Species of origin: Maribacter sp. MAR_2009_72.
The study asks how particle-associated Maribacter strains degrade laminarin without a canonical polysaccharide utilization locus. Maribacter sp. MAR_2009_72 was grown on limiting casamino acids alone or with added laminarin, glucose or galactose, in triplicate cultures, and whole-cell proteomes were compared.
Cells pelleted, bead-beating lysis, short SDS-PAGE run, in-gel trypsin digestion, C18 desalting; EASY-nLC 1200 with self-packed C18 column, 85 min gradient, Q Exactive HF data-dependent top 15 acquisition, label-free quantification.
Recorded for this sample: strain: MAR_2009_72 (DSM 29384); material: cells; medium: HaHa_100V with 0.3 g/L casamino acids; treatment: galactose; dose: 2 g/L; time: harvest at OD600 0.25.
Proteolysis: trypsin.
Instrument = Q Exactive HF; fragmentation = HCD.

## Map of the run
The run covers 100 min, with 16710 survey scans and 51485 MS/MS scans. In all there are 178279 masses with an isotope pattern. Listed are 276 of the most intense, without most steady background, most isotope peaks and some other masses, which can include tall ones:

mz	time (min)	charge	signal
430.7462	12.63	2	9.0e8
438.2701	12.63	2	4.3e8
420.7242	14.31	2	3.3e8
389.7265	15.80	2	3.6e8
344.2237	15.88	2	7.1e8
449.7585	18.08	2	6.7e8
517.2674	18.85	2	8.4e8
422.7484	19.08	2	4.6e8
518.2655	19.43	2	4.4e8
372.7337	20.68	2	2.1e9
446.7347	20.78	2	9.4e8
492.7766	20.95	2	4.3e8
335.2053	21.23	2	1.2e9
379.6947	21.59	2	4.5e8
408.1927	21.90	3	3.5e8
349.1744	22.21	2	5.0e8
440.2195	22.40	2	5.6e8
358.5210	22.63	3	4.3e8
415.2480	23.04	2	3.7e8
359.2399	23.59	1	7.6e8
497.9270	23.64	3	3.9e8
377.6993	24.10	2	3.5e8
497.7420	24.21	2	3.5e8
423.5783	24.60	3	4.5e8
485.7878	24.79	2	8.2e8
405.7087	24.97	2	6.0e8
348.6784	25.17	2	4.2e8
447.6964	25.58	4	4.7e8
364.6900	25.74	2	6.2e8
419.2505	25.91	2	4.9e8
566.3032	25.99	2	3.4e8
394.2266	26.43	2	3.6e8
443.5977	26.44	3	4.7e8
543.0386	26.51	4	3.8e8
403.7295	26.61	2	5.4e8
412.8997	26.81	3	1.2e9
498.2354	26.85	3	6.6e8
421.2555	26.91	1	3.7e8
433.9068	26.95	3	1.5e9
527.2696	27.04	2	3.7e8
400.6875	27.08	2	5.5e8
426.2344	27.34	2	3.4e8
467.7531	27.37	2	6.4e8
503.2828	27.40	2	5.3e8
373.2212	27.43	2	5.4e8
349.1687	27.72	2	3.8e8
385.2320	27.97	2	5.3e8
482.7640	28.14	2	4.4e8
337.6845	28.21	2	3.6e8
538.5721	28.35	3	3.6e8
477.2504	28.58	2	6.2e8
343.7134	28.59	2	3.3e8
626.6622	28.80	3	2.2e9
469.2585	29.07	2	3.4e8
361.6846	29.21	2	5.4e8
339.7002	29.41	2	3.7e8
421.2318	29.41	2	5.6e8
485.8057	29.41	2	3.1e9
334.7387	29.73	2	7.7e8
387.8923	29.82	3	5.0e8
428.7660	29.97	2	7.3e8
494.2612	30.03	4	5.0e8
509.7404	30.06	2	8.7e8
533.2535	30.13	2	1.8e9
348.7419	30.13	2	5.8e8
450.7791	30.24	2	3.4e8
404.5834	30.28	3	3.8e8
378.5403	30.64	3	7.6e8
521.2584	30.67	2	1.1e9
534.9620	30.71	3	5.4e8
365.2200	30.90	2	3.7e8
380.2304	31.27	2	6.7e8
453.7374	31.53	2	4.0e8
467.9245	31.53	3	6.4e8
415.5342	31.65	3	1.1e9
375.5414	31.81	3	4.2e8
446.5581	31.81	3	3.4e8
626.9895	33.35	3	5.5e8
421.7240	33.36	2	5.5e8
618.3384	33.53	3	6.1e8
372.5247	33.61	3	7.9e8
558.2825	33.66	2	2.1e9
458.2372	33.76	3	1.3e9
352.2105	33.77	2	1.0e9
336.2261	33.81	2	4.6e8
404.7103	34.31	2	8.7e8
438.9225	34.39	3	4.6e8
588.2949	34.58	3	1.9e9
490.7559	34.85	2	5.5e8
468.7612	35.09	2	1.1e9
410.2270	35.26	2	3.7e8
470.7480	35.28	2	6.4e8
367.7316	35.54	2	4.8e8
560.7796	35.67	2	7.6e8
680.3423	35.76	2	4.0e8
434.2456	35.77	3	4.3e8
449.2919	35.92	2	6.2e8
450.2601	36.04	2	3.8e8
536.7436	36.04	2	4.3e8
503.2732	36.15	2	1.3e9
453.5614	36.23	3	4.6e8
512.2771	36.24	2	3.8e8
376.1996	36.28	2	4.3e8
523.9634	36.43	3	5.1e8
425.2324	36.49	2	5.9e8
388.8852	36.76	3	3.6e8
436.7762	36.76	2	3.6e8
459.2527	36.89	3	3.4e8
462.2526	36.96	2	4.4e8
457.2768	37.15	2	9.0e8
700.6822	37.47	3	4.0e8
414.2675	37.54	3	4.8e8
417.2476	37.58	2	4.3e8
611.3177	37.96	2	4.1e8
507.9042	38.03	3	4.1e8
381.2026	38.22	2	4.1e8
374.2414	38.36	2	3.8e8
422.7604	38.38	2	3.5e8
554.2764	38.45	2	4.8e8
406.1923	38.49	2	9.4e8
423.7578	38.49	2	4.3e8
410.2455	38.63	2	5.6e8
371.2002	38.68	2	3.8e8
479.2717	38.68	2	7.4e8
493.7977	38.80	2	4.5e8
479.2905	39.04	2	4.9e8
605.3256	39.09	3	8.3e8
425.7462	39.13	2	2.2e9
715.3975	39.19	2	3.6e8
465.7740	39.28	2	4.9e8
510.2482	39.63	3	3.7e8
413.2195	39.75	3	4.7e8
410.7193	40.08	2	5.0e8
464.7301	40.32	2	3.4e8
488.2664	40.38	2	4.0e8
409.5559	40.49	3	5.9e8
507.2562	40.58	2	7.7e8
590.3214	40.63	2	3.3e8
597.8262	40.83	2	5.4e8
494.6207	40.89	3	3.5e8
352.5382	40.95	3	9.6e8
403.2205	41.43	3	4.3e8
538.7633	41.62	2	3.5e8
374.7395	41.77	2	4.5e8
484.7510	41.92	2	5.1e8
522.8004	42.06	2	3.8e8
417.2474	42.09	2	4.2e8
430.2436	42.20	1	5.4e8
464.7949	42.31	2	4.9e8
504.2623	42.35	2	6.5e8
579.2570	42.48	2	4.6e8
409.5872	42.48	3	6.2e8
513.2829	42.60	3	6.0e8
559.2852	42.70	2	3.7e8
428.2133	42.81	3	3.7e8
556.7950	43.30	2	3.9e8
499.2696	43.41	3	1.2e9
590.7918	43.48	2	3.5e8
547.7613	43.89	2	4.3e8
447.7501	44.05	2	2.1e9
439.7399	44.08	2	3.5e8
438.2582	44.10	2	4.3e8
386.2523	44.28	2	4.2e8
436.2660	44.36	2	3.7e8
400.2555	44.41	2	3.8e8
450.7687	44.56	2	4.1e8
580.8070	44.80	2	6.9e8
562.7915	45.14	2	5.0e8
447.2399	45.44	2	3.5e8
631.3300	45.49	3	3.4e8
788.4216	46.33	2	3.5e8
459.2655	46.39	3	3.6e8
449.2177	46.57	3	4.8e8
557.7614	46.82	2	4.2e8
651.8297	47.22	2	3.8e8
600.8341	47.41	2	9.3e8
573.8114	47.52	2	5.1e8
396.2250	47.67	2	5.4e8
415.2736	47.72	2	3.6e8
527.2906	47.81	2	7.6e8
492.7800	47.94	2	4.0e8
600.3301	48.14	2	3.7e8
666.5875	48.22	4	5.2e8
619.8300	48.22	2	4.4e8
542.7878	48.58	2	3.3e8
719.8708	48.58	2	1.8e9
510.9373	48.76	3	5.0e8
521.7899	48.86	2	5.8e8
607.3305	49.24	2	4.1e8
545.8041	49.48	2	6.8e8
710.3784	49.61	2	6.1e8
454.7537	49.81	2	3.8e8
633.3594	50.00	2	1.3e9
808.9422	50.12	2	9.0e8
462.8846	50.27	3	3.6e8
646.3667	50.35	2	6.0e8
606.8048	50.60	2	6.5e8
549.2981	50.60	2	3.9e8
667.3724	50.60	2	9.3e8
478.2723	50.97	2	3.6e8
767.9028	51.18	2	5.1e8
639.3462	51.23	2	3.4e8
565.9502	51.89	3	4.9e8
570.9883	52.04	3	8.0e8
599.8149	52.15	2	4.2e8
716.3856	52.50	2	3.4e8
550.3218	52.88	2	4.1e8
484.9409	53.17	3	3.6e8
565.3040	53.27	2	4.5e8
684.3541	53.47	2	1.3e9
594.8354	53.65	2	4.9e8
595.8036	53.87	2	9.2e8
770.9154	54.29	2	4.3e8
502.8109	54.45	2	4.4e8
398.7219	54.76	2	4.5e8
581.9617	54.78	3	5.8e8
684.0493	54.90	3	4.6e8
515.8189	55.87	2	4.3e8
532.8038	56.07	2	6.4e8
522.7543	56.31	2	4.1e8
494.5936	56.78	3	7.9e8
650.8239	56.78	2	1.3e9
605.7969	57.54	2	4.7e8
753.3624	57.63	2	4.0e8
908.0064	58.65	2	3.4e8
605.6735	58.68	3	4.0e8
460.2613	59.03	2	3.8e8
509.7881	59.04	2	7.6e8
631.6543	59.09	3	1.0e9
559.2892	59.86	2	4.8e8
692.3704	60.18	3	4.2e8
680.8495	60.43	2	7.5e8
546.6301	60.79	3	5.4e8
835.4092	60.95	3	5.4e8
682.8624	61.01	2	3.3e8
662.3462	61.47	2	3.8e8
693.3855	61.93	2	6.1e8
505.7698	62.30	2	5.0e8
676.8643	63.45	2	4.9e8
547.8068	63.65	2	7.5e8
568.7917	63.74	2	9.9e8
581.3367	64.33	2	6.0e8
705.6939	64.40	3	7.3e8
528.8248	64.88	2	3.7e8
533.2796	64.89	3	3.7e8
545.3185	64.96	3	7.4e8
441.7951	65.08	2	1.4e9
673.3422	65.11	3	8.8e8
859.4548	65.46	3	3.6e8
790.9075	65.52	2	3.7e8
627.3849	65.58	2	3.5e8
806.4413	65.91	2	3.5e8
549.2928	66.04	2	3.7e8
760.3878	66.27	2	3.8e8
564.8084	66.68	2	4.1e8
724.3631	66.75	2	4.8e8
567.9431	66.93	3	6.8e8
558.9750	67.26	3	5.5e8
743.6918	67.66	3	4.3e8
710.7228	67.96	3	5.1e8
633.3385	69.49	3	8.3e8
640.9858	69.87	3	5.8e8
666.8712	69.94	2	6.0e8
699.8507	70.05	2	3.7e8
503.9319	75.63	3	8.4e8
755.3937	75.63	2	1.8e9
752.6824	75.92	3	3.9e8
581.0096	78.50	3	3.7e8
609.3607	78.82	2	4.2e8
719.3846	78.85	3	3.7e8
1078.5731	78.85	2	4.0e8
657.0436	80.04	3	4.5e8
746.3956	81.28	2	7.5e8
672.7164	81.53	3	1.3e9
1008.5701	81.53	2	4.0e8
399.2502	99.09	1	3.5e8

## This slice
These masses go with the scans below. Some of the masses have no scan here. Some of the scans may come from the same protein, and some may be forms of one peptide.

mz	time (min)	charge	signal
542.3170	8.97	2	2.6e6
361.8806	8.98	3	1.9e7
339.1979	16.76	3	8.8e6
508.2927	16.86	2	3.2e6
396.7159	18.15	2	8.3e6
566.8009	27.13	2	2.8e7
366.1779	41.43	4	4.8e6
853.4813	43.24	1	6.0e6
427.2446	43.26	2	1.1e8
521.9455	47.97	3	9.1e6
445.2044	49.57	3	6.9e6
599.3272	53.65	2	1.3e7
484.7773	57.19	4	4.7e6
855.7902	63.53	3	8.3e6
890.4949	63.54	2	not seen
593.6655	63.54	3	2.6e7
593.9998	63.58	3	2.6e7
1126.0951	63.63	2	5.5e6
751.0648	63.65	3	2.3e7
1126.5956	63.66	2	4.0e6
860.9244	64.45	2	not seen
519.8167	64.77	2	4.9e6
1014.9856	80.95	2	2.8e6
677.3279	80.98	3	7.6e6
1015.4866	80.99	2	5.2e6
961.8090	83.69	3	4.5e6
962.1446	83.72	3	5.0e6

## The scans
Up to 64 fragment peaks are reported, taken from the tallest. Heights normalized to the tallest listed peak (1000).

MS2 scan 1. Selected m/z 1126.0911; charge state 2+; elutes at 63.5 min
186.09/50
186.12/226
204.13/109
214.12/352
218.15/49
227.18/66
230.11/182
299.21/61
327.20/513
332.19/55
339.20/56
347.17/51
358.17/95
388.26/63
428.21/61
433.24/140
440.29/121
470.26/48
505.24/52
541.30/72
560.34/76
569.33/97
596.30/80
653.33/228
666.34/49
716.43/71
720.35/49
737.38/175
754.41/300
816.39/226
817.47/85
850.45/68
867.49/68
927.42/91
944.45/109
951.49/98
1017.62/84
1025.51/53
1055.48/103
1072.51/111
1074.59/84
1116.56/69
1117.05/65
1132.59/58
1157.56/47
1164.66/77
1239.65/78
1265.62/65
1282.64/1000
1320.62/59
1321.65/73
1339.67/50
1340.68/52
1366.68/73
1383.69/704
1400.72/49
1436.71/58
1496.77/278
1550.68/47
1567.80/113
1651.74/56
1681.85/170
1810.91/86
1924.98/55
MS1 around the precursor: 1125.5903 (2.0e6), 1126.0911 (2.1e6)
Matched peaks: y2+ (204.13) | y3+ (332.19) | y4+ (433.24) | y5+ (596.30) | y6+ (653.33) | y7+ (816.39) | y8+ (944.45) | y9+ (1072.51) | y11+ (1282.64) | y12+ (1383.69) | y13+ (1496.77) | y14+ (1567.80) | y15+ (1681.85) | y16+ (1810.91) | b2+ (214.12) | b3+ (327.20) | b4+ (440.29) | b5+ (569.33) | b7+ (754.41) | b8+ (867.49) | y8-NH3+ (927.42) | y9-NH3+ (1055.48) | y11-NH3+ (1265.62) | y12-NH3+ (1366.68) | b6-NH3+ (666.34) | b7-NH3+ (737.38) | a2+ (186.12) | a3+ (299.21) | int. NA (186.09) | int. LL (227.18) | int. TQ (230.11) | int. PIQ (339.20) | int. LENA (428.21) | int. LLEN (470.26)
Interpretation: NVLLENAITPIQQYGYTQGK at M+1
Match confidence: 99%

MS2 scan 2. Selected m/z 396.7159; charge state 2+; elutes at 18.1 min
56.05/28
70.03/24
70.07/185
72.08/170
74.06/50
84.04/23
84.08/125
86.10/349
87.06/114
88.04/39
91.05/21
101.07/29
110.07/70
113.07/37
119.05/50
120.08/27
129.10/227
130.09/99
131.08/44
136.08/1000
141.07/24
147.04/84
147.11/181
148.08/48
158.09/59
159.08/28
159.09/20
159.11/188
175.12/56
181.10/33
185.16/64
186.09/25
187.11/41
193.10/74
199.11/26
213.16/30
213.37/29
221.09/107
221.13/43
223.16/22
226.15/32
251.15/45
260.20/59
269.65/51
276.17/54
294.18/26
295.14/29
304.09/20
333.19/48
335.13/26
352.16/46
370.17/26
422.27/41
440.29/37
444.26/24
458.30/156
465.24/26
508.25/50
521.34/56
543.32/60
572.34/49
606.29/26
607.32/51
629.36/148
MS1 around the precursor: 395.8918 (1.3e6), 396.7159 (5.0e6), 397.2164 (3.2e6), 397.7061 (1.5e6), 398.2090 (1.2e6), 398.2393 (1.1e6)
Matched peaks: y1+ (147.11) | y2+ (260.20) | y4+ (458.30) | y5+ (572.34) | y6+ (629.36) | b2+ (221.09) | b3+ (335.13) | y1-H2O+ (129.10) | y1-NH3+ (130.09) | y4-H2O+ (440.29) | a2+ (193.10) | int. PT-H2O (181.10) | int. PT (199.11) | int. GNPT (370.17) | imm. P (70.07) | imm. T (74.06) | imm. K-NH3 (84.08) | imm. L/I (86.10) | imm. N (87.06) | imm. Y (136.08)
Interpretation: YGNPTIK
Match confidence: 99%

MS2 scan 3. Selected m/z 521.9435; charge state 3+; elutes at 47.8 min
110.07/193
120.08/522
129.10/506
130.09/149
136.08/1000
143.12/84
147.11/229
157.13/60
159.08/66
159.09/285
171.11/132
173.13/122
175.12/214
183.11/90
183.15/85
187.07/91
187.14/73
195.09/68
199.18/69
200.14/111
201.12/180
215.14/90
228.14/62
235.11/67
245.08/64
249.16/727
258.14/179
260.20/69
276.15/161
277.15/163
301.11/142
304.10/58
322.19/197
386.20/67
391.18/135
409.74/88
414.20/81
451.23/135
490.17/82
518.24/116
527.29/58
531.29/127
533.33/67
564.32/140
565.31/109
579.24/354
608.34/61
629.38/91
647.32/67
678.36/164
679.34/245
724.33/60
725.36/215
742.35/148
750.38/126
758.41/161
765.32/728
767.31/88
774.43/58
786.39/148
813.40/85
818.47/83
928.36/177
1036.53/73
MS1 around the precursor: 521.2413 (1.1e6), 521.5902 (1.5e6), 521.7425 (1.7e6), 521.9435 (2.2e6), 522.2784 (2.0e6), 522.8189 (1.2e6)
Matched peaks: y1+ (175.12) | y5+ (531.29) | y6+ (678.36) | y9+ (1036.53) | y12++ (647.32) | y13++ (725.36) | b5+ (527.29) | b7+ (786.39) | imm. F (120.08)
Interpretation: LREAGMQVFGIGER at M+1
Match confidence: 80%

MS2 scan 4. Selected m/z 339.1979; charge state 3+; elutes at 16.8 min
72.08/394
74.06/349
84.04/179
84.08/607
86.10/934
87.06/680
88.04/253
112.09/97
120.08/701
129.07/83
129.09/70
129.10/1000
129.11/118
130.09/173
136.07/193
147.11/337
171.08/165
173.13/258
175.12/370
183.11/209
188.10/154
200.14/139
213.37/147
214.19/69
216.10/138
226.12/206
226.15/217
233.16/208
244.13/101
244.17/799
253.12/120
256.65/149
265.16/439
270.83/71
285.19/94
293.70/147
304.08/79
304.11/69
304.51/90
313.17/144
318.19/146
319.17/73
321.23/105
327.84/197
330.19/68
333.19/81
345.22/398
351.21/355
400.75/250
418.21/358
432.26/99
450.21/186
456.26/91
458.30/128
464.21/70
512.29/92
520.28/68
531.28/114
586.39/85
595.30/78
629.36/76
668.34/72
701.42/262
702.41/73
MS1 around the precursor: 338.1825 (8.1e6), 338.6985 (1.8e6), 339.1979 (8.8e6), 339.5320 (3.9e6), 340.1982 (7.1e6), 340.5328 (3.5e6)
Matched peaks: y1+ (147.11) | y1++ (74.06) | y2+ (244.17) | y3+ (345.22) | y4+ (458.30) | y5+ (586.39) | y5++ (293.70) | y6+ (701.42) | y6++ (351.21) | y7++ (400.75) | b2+ (216.10) | y1-H2O+ (129.10) | y1-NH3+ (130.09) | y2-H2O+ (226.15) | y5-NH3++ (285.19) | a1+ (87.06) | a2+ (188.10) | parent-H2O+++ (333.19) | int. DK (244.13) | imm. V (72.08) | imm. K-NH3 (84.08) | imm. L/I (86.10) | imm. D (88.04)
Interpretation: NTVDKITPK
Match confidence: 99%

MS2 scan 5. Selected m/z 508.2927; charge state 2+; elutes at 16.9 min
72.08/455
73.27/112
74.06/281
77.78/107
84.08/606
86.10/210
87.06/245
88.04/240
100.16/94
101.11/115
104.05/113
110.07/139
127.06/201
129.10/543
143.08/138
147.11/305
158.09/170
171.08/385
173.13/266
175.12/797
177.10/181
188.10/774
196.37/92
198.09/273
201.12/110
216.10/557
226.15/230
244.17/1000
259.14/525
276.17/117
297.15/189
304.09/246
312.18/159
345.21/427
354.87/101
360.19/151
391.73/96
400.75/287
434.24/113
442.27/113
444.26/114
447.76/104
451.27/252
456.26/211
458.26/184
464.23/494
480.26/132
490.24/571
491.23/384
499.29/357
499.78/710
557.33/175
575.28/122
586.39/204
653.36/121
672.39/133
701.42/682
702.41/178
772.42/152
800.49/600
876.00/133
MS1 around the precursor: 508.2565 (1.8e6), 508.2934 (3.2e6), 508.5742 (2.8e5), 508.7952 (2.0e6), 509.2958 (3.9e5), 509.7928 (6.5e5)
The same neutral mass as scan 4, in a different charge state and at about the same time. Shared peaks include that scan's b2+, y1+, y2+, y3+, y5+, y6+ and y7++.
Matched peaks: y1+ (147.11) | y2+ (244.17) | y3+ (345.21) | y5+ (586.39) | y6+ (701.42) | y7+ (800.49) | y7++ (400.75) | y8++ (451.27) | b2+ (216.10) | b7+ (772.42) | y1-H2O+ (129.10) | y2-H2O+ (226.15) | y8-H2O++ (442.27) | b2-H2O+ (198.09) | b3-H2O+ (297.15) | b6-H2O+ (653.36) | a1+ (87.06) | a2+ (188.10) | parent-H2O++ (499.29) | parent-NH3++ (499.78) | int. TV-CO (173.13) | int. TV (201.12) | imm. V (72.08) | imm. T (74.06) | imm. K-NH3 (84.08) | imm. L/I (86.10) | imm. D (88.04) | imm. K (101.11)
Interpretation: NTVDKITPK
Match confidence: 99%

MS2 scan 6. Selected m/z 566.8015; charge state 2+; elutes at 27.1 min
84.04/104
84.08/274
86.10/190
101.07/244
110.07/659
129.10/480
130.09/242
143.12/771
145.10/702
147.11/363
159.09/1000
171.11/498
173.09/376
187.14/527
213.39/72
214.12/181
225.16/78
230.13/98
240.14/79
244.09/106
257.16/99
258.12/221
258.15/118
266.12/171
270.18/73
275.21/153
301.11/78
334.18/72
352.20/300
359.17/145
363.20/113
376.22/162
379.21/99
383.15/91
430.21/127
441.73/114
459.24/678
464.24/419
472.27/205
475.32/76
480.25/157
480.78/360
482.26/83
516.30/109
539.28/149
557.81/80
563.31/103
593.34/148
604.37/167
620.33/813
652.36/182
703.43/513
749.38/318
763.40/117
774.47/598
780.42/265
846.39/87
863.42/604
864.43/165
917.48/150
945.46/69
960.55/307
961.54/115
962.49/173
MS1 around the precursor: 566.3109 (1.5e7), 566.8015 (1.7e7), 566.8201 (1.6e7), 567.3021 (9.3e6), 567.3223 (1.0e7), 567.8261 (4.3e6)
Matched peaks: y3+ (363.20) | y4+ (464.24) | y5+ (563.31) | y6+ (620.33) | y7+ (749.38) | y8+ (863.42) | y9+ (962.49) | b2+ (171.11) | b3+ (270.18) | y8-NH3+ (846.39) | y9-NH3+ (945.46) | a2+ (143.12) | int. GVT-H2O (240.14) | int. GVT (258.15) | int. NEG (301.11) | imm. E-H2O (84.04) | imm. L/I (86.10)
Interpretation: GIVNEGVTSTR
Match confidence: 99%
Likely also present: TAWAVETVKK [z=2] - y1+ (147.11) | b2+ (173.09) | y2+ (275.21) | b3+ (359.17) | b4+ (430.21) | y4+ (475.32) | y5+ (604.37) | y6+ (703.43) | y7+ (774.47) | y8+ (960.55)

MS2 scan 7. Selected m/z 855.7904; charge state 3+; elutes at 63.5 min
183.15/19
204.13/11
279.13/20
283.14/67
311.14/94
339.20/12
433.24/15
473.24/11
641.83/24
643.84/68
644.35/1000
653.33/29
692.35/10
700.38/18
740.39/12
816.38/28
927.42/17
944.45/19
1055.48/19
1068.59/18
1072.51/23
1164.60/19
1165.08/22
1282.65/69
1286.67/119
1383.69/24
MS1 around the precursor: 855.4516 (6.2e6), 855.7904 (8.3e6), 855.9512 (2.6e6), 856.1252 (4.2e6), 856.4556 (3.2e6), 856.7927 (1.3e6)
Matched peaks: y2+ (204.13) | y4+ (433.24) | y6+ (653.33) | y8+ (944.45) | y9+ (1072.51) | y11+ (1282.65) | y11++ (641.83) | y12+ (1383.69) | y12++ (692.35) | b9+ (1068.59) | y8-NH3+ (927.42) | y9-NH3+ (1055.48)
Interpretation: WKNVLLENAITPIQQYGYTQGK at M+1
Match confidence: 90%

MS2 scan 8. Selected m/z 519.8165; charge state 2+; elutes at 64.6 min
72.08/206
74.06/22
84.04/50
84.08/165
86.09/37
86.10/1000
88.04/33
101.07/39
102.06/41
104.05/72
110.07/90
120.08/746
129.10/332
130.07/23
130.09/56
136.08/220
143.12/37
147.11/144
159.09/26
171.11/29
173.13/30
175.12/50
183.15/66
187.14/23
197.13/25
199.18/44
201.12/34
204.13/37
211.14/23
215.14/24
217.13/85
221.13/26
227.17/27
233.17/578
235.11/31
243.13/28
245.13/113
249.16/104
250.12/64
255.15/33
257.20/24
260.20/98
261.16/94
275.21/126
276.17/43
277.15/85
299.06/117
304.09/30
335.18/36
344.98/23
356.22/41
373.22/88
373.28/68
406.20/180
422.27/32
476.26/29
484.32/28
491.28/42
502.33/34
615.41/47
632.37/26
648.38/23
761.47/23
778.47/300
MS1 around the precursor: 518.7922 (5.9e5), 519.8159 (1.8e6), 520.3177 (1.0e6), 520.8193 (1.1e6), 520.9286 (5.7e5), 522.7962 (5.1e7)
Matched peaks: y1+ (147.11) | y2+ (260.20) | y3+ (373.28) | y5+ (615.41) | y6+ (778.47) | b2+ (261.16) | y1-H2O+ (129.10) | y1-NH3+ (130.09) | y4-H2O+ (484.32) | a2+ (233.17) | int. IL-CO (199.18) | int. IE-CO (215.14) | int. IL (227.17) | int. IE (243.13) | int. IY-CO (249.16) | int. IY (277.15) | int. IEI (356.22) | int. YIE (406.20) | imm. E-H2O (84.04) | imm. K-NH3 (84.08) | imm. L/I (86.10) | imm. E (102.06) | imm. F (120.08) | imm. Y (136.08)
Interpretation: FIYIEILK
Match confidence: 99%

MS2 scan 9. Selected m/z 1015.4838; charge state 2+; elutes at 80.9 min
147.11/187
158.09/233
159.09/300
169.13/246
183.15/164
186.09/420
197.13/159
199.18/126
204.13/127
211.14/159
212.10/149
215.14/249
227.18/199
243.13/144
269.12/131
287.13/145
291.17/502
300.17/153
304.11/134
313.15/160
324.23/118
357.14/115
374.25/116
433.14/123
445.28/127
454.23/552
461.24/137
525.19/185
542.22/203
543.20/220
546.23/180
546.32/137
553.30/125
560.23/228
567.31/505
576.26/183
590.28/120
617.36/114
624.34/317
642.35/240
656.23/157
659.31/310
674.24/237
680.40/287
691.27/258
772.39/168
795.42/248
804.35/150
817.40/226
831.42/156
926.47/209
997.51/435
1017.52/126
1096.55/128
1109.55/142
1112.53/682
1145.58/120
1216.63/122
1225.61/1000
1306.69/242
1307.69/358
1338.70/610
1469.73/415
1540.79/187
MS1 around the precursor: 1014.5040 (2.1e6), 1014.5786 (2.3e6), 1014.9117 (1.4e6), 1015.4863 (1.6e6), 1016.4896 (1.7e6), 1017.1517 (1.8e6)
Matched peaks: y1+ (147.11) | y2+ (204.13) | y3+ (291.17) | y4+ (454.23) | y5+ (567.31) | y6+ (680.40) | y7+ (795.42) | y8+ (926.47) | y9+ (997.51) | y10+ (1112.53) | y11+ (1225.61) | y12+ (1338.70) | y13+ (1469.73) | y14+ (1540.79) | b2+ (186.09) | b3+ (287.13) | b6+ (560.23) | b7+ (691.27) | b8+ (804.35) | b3-H2O+ (269.12) | b6-H2O+ (542.22) | b6-NH3+ (543.20) | b7-NH3+ (674.24) | a2+ (158.09) | int. II-CO (199.18) | int. II (227.18) | int. TDS (304.11) | int. DAMD (433.14)
Interpretation: NATDSAMIIDAMDILYSGK at M+1
Match confidence: 99%

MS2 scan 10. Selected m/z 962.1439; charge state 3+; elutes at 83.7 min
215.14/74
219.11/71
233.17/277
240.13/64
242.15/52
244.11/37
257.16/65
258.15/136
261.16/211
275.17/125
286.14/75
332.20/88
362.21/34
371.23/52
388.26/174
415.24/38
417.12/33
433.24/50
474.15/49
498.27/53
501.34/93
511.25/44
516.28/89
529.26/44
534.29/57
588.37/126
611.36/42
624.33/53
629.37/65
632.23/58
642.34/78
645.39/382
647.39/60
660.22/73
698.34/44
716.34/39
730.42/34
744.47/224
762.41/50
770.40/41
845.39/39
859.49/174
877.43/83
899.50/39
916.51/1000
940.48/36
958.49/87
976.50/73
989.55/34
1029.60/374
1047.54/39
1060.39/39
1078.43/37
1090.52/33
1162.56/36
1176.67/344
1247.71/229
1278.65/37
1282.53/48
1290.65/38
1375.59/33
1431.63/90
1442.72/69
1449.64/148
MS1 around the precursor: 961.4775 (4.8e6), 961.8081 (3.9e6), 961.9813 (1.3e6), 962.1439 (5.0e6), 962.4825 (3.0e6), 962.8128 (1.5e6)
Matched peaks: y2+ (275.17) | y3+ (388.26) | y4+ (501.34) | y5+ (588.37) | y6+ (645.39) | y7+ (744.47) | y8+ (859.49) | y9+ (916.51) | y10+ (1029.60) | y11+ (1176.67) | y12+ (1247.71) | b2+ (261.16) | b3+ (332.20) | b4+ (433.24) | b5+ (534.29) | b7+ (762.41) | b8+ (877.43) | b9+ (976.50) | b10+ (1047.54) | b11+ (1162.56) | b14+ (1449.64) | y2-H2O+ (257.16) | y2-NH3+ (258.15) | y3-NH3+ (371.23) | b4-H2O+ (415.24) | b5-H2O+ (516.28) | b6-H2O+ (629.37) | b9-H2O+ (958.49) | b14-H2O+ (1431.63) | a2+ (233.17) | int. TI (215.14) | int. AF (219.11) | int. LQ (242.15) | int. GW (244.11) | int. DVA (286.14) | int. ADDD (417.12)
Interpretation: FIATTIDDVADDDGWAFLGDVGSLLQK at M+2
Match confidence: 99%

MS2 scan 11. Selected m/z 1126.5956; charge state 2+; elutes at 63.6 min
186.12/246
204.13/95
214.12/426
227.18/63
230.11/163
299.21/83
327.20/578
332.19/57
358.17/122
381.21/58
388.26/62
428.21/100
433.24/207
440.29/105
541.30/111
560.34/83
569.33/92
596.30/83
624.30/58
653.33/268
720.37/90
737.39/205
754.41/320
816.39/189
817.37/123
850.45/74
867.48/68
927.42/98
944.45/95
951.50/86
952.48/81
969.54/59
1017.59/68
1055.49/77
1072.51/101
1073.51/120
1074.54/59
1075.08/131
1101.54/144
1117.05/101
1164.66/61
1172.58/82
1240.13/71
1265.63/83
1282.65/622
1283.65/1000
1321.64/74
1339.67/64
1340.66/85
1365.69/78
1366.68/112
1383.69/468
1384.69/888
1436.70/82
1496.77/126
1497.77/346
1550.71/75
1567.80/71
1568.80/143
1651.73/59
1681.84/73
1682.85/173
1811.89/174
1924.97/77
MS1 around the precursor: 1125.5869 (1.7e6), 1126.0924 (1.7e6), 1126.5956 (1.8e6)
Matched peaks: y2+ (204.13) | y3+ (332.19) | y4+ (433.24) | y5+ (596.30) | y6+ (653.33) | y7+ (816.39) | y8+ (944.45) | y9+ (1072.51) | y11+ (1282.65) | y12+ (1383.69) | y13+ (1496.77) | y14+ (1567.80) | y15+ (1681.84) | b2+ (214.12) | b3+ (327.20) | b4+ (440.29) | b5+ (569.33) | b7+ (754.41) | b8+ (867.48) | y8-NH3+ (927.42) | y9-NH3+ (1055.49) | y11-NH3+ (1265.63) | y12-H2O+ (1365.69) | y12-NH3+ (1366.68) | b7-NH3+ (737.39) | a2+ (186.12) | a3+ (299.21) | int. LL (227.18) | int. TQ (230.11) | int. LENA (428.21) | y9+ isotope (1073.51) | y11+ isotope (1283.65) | y12+ isotope (1384.69) | y13+ isotope (1497.77) | y14+ isotope (1568.80) | y15+ isotope (1682.85)
Interpretation: NVLLENAITPIQQYGYTQGK at M+2
Match confidence: 90%
Could also be: NVLLEN(+0.98)AITPIQQYGYTQGK at M+1, probability 10%
The 1 Da shift has two readings: isotope or deamidation.

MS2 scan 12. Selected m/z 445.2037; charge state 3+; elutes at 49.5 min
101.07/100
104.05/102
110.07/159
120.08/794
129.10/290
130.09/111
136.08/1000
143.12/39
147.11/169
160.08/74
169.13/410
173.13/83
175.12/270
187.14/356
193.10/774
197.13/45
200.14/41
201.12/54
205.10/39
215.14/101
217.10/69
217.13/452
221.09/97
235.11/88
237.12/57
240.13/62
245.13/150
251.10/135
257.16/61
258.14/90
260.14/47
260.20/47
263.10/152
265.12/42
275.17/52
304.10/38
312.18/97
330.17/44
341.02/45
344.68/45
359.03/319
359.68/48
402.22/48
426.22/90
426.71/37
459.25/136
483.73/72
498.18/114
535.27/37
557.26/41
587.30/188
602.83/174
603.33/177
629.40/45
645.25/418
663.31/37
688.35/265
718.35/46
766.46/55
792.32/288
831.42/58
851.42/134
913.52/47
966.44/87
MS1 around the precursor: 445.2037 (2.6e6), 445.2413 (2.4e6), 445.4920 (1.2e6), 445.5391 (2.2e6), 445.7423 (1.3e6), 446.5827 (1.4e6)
Matched peaks: y1+ (175.12) | y2+ (312.18) | y3+ (459.25) | y4+ (587.30) | y5+ (688.35) | y5++ (344.68) | y6+ (851.42) | y6++ (426.22) | y7+ (966.44) | y7++ (483.73) | y8++ (557.26) | b2+ (221.09) | a2+ (193.10) | int. FD-CO (235.11) | int. YT-CO (237.12) | int. FD (263.10) | int. YT (265.12) | imm. Q (101.07) | imm. H (110.07) | imm. F (120.08) | imm. Y (136.08)
Interpretation: GYFDYTQFHR
Match confidence: 99%

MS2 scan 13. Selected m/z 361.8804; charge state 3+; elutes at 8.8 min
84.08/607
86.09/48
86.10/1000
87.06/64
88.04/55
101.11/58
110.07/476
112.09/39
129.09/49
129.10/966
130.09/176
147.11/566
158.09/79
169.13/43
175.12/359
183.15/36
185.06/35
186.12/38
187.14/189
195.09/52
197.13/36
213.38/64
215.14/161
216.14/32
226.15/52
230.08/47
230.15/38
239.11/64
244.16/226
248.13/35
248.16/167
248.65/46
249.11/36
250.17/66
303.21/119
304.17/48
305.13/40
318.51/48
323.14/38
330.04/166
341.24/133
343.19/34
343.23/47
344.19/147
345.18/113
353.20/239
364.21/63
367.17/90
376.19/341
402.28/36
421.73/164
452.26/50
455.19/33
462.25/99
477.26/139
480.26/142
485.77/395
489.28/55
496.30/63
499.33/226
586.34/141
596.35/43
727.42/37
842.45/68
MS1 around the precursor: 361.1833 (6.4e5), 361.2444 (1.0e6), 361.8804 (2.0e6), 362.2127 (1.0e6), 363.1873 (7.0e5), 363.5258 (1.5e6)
Matched peaks: y1+ (175.12) | y2+ (303.21) | y3+ (402.28) | y4+ (499.33) | y4++ (250.17) | y6+ (727.42) | y6++ (364.21) | y7+ (842.45) | y7++ (421.73) | y8++ (485.77) | y1-NH3+ (158.09) | y5-NH3+ (596.35) | y8-NH3++ (477.26) | imm. K-NH3 (84.08) | imm. L/I (86.10) | imm. N (87.06) | imm. D (88.04) | imm. K (101.11) | imm. R-NH3 (112.09)
Interpretation: IKDNNPVKR
Match confidence: 99%

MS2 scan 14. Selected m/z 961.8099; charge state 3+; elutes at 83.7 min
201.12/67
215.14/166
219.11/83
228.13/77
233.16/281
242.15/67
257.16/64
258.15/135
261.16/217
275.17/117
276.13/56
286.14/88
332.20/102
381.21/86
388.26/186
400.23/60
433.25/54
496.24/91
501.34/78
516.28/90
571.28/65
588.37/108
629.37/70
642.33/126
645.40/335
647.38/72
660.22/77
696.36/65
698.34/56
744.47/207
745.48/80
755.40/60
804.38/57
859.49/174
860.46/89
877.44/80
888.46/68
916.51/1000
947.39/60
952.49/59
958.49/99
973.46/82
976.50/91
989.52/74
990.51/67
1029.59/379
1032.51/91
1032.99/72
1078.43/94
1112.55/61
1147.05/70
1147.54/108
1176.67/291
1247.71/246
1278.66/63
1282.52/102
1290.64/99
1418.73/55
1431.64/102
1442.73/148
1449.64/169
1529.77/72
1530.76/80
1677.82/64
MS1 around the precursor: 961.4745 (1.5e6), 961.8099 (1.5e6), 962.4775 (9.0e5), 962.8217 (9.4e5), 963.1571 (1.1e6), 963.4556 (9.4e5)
Matched peaks: y2+ (275.17) | y3+ (388.26) | y4+ (501.34) | y5+ (588.37) | y6+ (645.40) | y7+ (744.47) | y8+ (859.49) | y9+ (916.51) | y10+ (1029.59) | y11+ (1176.67) | y12+ (1247.71) | b2+ (261.16) | b3+ (332.20) | b4+ (433.25) | b6+ (647.38) | b8+ (877.44) | b9+ (976.50) | b14+ (1449.64) | y2-H2O+ (257.16) | y2-NH3+ (258.15) | b5-H2O+ (516.28) | b6-H2O+ (629.37) | b9-H2O+ (958.49) | b14-H2O+ (1431.64) | a2+ (233.16) | int. SL (201.12) | int. TI (215.14) | int. AF (219.11) | int. LQ (242.15) | int. DVA (286.14)
Interpretation: FIATTIDDVADDDGWAFLGDVGSLLQK at M+1
Match confidence: 99%

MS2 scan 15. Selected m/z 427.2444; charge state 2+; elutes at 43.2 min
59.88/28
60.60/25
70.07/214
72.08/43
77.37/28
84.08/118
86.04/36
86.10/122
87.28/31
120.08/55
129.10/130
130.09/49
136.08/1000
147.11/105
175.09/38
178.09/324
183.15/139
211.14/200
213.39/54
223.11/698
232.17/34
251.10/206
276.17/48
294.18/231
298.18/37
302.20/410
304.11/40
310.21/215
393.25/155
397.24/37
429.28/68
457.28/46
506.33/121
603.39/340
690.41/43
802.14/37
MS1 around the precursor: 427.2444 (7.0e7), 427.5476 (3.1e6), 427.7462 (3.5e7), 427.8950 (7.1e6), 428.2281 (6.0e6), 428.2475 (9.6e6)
Matched peaks: y1+ (147.11) | y2+ (294.18) | y3+ (393.25) | y4+ (506.33) | y5+ (603.39) | y5++ (302.20) | y6+ (690.41) | b2+ (251.10) | y1-H2O+ (129.10) | y1-NH3+ (130.09) | y2-H2O+ (276.17) | a2+ (223.11) | int. PL-CO (183.15) | int. PL (211.14) | int. SPL (298.18) | int. PLV (310.21) | int. SPLV (397.24) | int. PLVF (457.28) | imm. P (70.07) | imm. V (72.08) | imm. K-NH3 (84.08) | imm. L/I (86.10) | imm. F (120.08) | imm. Y (136.08)
Interpretation: YSPLVFK
Match confidence: 99%

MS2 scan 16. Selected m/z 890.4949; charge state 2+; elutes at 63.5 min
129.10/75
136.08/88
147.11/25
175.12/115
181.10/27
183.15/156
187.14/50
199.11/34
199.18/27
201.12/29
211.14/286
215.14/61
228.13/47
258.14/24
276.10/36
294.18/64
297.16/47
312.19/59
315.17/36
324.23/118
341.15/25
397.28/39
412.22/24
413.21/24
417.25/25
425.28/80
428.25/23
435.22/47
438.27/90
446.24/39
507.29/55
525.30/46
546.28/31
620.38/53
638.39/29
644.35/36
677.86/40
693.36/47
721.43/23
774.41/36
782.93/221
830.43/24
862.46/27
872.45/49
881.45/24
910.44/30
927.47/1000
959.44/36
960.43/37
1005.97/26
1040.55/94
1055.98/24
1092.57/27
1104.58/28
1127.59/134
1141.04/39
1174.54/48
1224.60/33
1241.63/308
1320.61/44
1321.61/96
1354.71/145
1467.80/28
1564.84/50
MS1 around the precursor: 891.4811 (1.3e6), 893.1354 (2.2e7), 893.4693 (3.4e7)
Matched peaks: y1+ (175.12) | y3+ (417.25) | y4+ (546.28) | y5+ (693.36) | y6+ (830.43) | y7+ (927.47) | y8+ (1040.55) | y9+ (1127.59) | y10+ (1241.63) | y11+ (1354.71) | y11++ (677.86) | y12+ (1467.80) | y13+ (1564.84) | y13++ (782.93) | b2+ (215.14) | b3+ (312.19) | b4+ (425.28) | y7-NH3+ (910.44) | y10-NH3+ (1224.60) | y13-NH3++ (774.41) | b3-H2O+ (294.18) | b7-H2O+ (721.43) | a2+ (187.14) | a4+ (397.28) | int. TP-H2O (181.10) | int. PL-CO (183.15) | int. TP (199.11) | int. SI (201.12) | int. PL (211.14) | int. IN (228.13) | int. INS-H2O (297.16) | int. INS (315.17) | int. PLI (324.23) | int. NSIP (412.22) | int. LINS (428.25) | int. PLIN (438.27) | int. PLINS (525.30) | int. PLINSI (638.39)
Interpretation: LTPLINSIPHFEIER at M+1
Match confidence: 99%

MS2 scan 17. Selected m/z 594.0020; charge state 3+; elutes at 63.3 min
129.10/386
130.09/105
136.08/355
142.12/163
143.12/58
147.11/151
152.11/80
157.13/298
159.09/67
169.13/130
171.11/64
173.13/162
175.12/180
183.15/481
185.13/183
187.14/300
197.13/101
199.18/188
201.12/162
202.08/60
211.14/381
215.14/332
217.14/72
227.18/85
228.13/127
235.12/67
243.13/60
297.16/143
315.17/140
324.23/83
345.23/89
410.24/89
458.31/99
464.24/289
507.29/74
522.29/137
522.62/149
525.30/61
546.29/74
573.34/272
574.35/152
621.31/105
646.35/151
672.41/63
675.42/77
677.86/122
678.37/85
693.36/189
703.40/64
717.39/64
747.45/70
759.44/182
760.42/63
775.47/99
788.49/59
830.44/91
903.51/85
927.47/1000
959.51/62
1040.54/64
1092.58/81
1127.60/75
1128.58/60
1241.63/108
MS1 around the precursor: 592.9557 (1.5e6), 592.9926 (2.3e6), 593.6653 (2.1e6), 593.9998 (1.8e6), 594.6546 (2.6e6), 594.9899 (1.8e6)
Matched peaks: y1+ (175.12) | y4+ (546.29) | y5+ (693.36) | y7+ (927.47) | y7++ (464.24) | y8+ (1040.54) | y9+ (1127.60) | y10+ (1241.63) | y10++ (621.31) | y11++ (677.86) | y13+++ (522.29) | b2+ (215.14) | b2-H2O+ (197.13) | a2+ (187.14) | int. INS-H2O (297.16) | int. INS (315.17) | int. PLI (324.23) | int. PLINS (525.30) | y13+++ isotope (522.62)
Interpretation: LTPLINSIPHFEIER at M+1
Match confidence: 99%

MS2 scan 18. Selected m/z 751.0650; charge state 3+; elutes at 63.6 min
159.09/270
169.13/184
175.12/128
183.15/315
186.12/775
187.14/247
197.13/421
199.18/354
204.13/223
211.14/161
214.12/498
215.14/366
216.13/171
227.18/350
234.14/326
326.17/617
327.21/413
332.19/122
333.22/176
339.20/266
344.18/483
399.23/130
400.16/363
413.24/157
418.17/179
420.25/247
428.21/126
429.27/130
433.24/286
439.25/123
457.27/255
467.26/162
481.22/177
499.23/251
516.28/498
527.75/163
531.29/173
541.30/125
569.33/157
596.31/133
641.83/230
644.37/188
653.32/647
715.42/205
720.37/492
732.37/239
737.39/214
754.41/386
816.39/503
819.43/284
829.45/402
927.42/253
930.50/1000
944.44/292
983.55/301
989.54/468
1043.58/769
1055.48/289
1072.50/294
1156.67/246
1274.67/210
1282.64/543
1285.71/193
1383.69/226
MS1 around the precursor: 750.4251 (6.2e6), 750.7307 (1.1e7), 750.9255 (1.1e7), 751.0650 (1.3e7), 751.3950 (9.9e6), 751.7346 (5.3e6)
Matched peaks: y2+ (204.13) | y3+ (332.19) | y4+ (433.24) | y5+ (596.31) | y6+ (653.32) | y7+ (816.39) | y8+ (944.44) | y9+ (1072.50) | y11+ (1282.64) | y11++ (641.83) | y12+ (1383.69) | b2+ (214.12) | b3+ (327.21) | b5+ (569.33) | b7+ (754.41) | y8-NH3+ (927.42) | y9-NH3+ (1055.48) | y9-H2O++ (527.75) | b7-NH3+ (737.39) | a2+ (186.12) | int. PIQ (339.20) | int. PIQQ (467.26)
Interpretation: NVLLENAITPIQQYGYTQGK at M+1
Match confidence: 99%

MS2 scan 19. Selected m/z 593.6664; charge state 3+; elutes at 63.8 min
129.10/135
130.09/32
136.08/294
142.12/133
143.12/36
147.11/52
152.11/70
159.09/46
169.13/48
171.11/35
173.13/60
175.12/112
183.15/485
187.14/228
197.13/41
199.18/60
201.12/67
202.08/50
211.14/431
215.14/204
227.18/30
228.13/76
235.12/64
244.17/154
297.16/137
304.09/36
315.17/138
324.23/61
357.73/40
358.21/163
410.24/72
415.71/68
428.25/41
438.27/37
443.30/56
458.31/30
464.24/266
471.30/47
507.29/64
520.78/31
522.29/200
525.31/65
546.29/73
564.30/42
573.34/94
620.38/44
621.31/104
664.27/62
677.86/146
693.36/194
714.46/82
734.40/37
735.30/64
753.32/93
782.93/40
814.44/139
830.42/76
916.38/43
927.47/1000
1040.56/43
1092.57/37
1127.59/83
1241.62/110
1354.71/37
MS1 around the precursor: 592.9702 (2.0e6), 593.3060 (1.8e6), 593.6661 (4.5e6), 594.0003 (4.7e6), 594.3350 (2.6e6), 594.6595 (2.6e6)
Matched peaks: y1+ (175.12) | y4+ (546.29) | y5+ (693.36) | y6+ (830.42) | y6++ (415.71) | y7+ (927.47) | y7++ (464.24) | y8+ (1040.56) | y8++ (520.78) | y9+ (1127.59) | y9++ (564.30) | y10+ (1241.62) | y10++ (621.31) | y11+ (1354.71) | y11++ (677.86) | y12++ (734.40) | y13++ (782.93) | y13+++ (522.29) | b2+ (215.14) | b2-H2O+ (197.13) | a2+ (187.14) | int. SI-CO (173.13) | int. PL-CO (183.15) | int. LI-CO (199.18) | int. SI (201.12) | int. NS (202.08) | int. PL (211.14) | int. LI (227.18) | int. IN (228.13) | int. PH (235.12) | int. INS-H2O (297.16) | int. INS (315.17) | int. PLI (324.23) | int. LINS (428.25) | int. PLIN (438.27) | int. PLINS (525.31)
Interpretation: LTPLINSIPHFEIER
Match confidence: 99%

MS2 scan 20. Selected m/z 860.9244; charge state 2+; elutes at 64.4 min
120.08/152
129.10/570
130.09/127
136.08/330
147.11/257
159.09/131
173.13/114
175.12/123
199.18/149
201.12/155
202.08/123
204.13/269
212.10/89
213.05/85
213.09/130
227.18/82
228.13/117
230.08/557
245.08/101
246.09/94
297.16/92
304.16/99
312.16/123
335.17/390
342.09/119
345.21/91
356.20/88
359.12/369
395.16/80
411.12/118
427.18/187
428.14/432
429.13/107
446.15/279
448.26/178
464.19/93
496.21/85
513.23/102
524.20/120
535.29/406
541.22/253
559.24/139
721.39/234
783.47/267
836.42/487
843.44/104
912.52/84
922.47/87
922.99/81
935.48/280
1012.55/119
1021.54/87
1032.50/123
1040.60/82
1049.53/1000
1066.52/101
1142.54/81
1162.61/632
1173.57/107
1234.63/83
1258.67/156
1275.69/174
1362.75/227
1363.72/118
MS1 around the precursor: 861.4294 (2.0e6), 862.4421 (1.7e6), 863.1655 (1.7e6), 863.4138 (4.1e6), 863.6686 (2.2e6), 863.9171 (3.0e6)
Matched peaks: y1+ (147.11) | y2+ (204.13) | y3+ (335.17) | y4+ (448.26) | y5+ (535.29) | y7+ (721.39) | y8+ (836.42) | y9+ (935.48) | y10+ (1049.53) | y11+ (1162.61) | y12+ (1275.69) | y13+ (1362.75) | b2+ (230.08) | b3+ (359.12) | b4+ (446.15) | b5+ (559.24) | y1-H2O+ (129.10) | y1-NH3+ (130.09) | y10-NH3+ (1032.50) | y12-NH3+ (1258.67) | b2-NH3+ (213.05) | b3-NH3+ (342.09) | b4-H2O+ (428.14) | b4-NH3+ (429.13) | b5-H2O+ (541.22) | a2+ (202.08) | int. SL-CO (173.13) | int. LI-CO (199.18) | int. SL (201.12) | int. LI (227.18) | int. IN (228.13) | int. DE (245.08)
Interpretation: NDESLINVDSVSIMGK
Match confidence: 99%

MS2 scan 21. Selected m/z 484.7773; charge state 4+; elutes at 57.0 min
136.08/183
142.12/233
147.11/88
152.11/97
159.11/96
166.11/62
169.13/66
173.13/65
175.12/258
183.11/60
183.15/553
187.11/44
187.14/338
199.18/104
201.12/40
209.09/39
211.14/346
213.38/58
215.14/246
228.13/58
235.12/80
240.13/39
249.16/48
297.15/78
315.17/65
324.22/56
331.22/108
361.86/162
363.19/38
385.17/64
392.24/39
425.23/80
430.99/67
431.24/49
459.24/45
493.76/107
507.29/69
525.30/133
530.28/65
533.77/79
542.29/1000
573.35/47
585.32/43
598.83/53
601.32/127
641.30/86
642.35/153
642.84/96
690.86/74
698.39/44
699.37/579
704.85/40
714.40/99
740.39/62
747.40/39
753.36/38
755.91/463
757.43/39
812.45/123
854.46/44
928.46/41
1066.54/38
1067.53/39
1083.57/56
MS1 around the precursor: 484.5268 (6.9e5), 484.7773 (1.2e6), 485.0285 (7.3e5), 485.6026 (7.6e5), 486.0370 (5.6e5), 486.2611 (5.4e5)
Matched peaks: y1+ (175.12) | y2+ (331.22) | y2++ (166.11) | y4+ (573.35) | y6++ (425.23) | y7++ (493.76) | y8+ (1083.57) | y8++ (542.29) | y8+++ (361.86) | y9++ (598.83) | y10++ (642.35) | y11++ (699.37) | y12++ (755.91) | y13++ (812.45) | y14++++ (430.99) | b2+ (215.14) | y8-NH3+ (1066.54) | y8-NH3++ (533.77) | y11-NH3++ (690.86) | y12-NH3++ (747.40) | a2+ (187.14) | int. SI-CO (173.13) | int. SI-H2O (183.11) | int. PL-CO (183.15) | int. SI (201.12) | int. PL (211.14) | int. IN (228.13) | int. PH (235.12) | int. INS-H2O (297.15) | int. INS (315.17) | int. PLINS (525.30) | int. PHFEIE (753.36) | y14++++ isotope (431.24)
Interpretation: LTPLINSIPHFEIERR at M+1
Match confidence: 99%

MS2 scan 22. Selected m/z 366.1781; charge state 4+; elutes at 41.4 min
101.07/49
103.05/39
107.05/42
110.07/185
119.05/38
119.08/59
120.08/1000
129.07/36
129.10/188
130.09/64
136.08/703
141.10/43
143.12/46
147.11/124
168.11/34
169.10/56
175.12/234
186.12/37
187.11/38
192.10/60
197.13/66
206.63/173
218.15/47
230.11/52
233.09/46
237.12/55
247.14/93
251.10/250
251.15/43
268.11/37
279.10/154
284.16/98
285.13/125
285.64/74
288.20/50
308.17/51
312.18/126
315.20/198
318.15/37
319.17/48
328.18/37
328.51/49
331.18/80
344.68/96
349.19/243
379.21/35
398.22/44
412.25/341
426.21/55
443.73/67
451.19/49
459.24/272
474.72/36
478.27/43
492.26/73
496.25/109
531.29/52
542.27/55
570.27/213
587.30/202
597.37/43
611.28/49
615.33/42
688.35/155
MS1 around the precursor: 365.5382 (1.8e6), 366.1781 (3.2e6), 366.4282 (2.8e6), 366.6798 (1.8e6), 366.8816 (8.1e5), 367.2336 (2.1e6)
Relative to scan 12, this peptide measures about 128.09 Da heavier. The peaks in common include scan 12's y1+, y2+, y3+, y4+, y5+, y5++ and y6++. Moved by the same mass: scan 12's b2+ to 349.19 (b3+ here).
Matched peaks: y1+ (175.12) | y2+ (312.18) | y3+ (459.24) | y4+ (587.30) | y5+ (688.35) | y5++ (344.68) | y6++ (426.21) | b2+ (186.12) | b3+ (349.19) | b4+ (496.25) | b5+ (611.28) | y4-NH3++ (285.64) | y7-H2O++ (474.72) | b2-H2O+ (168.11) | b2-NH3+ (169.10) | b3-H2O+ (331.18) | int. TQ (230.11) | int. DY-CO (251.10) | int. DY (279.10) | imm. Q (101.07) | imm. H (110.07) | imm. F (120.08) | imm. Y (136.08)
Interpretation: KGYFDYTQFHR
Match confidence: 99%
Likely also present: FHLDGIPPAK [z=3] - y1+ (147.11) | y2+ (218.15) | y3+ (315.20) | b3+ (398.22) | y4+ (412.25) | b5+ (570.27)

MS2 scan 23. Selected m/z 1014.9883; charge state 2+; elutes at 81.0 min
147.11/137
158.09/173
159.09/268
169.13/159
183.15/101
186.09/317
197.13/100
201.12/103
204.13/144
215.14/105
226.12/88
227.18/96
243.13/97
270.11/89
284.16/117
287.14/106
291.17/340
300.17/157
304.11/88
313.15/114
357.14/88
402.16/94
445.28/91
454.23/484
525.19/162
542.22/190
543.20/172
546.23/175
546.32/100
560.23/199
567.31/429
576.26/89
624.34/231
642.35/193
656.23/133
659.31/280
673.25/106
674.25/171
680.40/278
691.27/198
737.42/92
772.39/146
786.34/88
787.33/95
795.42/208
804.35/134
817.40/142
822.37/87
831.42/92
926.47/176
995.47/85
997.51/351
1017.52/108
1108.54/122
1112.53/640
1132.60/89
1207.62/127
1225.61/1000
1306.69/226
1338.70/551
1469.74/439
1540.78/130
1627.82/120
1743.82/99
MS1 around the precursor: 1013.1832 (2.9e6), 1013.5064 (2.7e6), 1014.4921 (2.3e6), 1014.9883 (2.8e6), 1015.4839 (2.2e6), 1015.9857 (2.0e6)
Matched peaks: y1+ (147.11) | y2+ (204.13) | y3+ (291.17) | y4+ (454.23) | y5+ (567.31) | y6+ (680.40) | y7+ (795.42) | y8+ (926.47) | y9+ (997.51) | y10+ (1112.53) | y11+ (1225.61) | y12+ (1338.70) | y13+ (1469.74) | y14+ (1540.78) | y15+ (1627.82) | b2+ (186.09) | b3+ (287.14) | b4+ (402.16) | b6+ (560.23) | b7+ (691.27) | b8+ (804.35) | b3-NH3+ (270.11) | b6-H2O+ (542.22) | b6-NH3+ (543.20) | b7-NH3+ (674.25) | b8-H2O+ (786.34) | b8-NH3+ (787.33) | a2+ (158.09) | int. II (227.18) | int. TDS (304.11)
Interpretation: NATDSAMIIDAMDILYSGK
Match confidence: 99%

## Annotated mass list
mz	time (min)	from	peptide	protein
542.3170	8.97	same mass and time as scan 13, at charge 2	IKDNNPVKR	-
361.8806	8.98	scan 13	IKDNNPVKR	-
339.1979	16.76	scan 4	NTVDKITPK	OST-HTH/LOTUS domain-containing protein (A0A1H4NXS3)
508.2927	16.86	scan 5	NTVDKITPK	OST-HTH/LOTUS domain-containing protein (A0A1H4NXS3)
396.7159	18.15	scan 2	YGNPTIK	OST-HTH/LOTUS domain-containing protein (A0A1H4NXS3)
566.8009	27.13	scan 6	GIVNEGVTSTR	-
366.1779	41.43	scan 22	KGYFDYTQFHR	Peptidyl-prolyl cis-trans isomerase (A0ABU7IWP7)
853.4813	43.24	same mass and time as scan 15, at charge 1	YSPLVFK	-
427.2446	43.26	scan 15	YSPLVFK	-
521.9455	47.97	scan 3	LREAGMQVFGIGER at M+1 (uncertain)	OST-HTH/LOTUS domain-containing protein (A0A1H4NXS3), if the peptide is right
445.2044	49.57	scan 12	GYFDYTQFHR	Peptidyl-prolyl cis-trans isomerase (A0ABU7IWP7)
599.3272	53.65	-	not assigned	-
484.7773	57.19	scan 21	LTPLINSIPHFEIERR at M+1	OST-HTH/LOTUS domain-containing protein (A0A1H4NXS3)
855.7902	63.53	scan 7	WKNVLLENAITPIQQYGYTQGK at M+1	OST-HTH/LOTUS domain-containing protein (A0A1H4NXS3)
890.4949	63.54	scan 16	LTPLINSIPHFEIER at M+1	OST-HTH/LOTUS domain-containing protein (A0A1H4NXS3)
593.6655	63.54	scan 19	LTPLINSIPHFEIER	OST-HTH/LOTUS domain-containing protein (A0A1H4NXS3)
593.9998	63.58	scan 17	LTPLINSIPHFEIER at M+1	OST-HTH/LOTUS domain-containing protein (A0A1H4NXS3)
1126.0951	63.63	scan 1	NVLLENAITPIQQYGYTQGK at M+1	OST-HTH/LOTUS domain-containing protein (A0A1H4NXS3)
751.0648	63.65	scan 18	NVLLENAITPIQQYGYTQGK at M+1	OST-HTH/LOTUS domain-containing protein (A0A1H4NXS3)
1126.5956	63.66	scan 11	NVLLENAITPIQQYGYTQGK at M+2	OST-HTH/LOTUS domain-containing protein (A0A1H4NXS3)
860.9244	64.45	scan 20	NDESLINVDSVSIMGK	-
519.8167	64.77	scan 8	FIYIEILK	OST-HTH/LOTUS domain-containing protein (A0A1H4NXS3)
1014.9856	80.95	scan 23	NATDSAMIIDAMDILYSGK	OST-HTH/LOTUS domain-containing protein (A0A1H4NXS3)
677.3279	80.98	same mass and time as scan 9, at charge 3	NATDSAMIIDAMDILYSGK at M+1	OST-HTH/LOTUS domain-containing protein (A0A1H4NXS3)
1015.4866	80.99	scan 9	NATDSAMIIDAMDILYSGK at M+1	OST-HTH/LOTUS domain-containing protein (A0A1H4NXS3)
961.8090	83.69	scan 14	FIATTIDDVADDDGWAFLGDVGSLLQK at M+1	OST-HTH/LOTUS domain-containing protein (A0A1H4NXS3)
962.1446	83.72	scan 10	FIATTIDDVADDDGWAFLGDVGSLLQK at M+2	OST-HTH/LOTUS domain-containing protein (A0A1H4NXS3)

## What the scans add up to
- Scans 1, 2, 4, 5, 7, 8, 9, 10, 11, 14, 16, 17, 18, 19, 21 and 23: 9 peptides of OST-HTH/LOTUS domain-containing protein (SAMN05192540_2094, A0A1H4NXS3, Maribacter dokdonensis). These scans cover residues 29-35, 49-89, 135-142, 160-168, 172-198 and 213-228 of its 252 residues. Scan 3 may belong here too.
- Scans 12 and 22: 2 peptides of Peptidyl-prolyl cis-trans isomerase (V1I91_14980, A0ABU7IWP7, Maribacter cobaltidurans). These scans cover residues 110-120 of its 239 residues.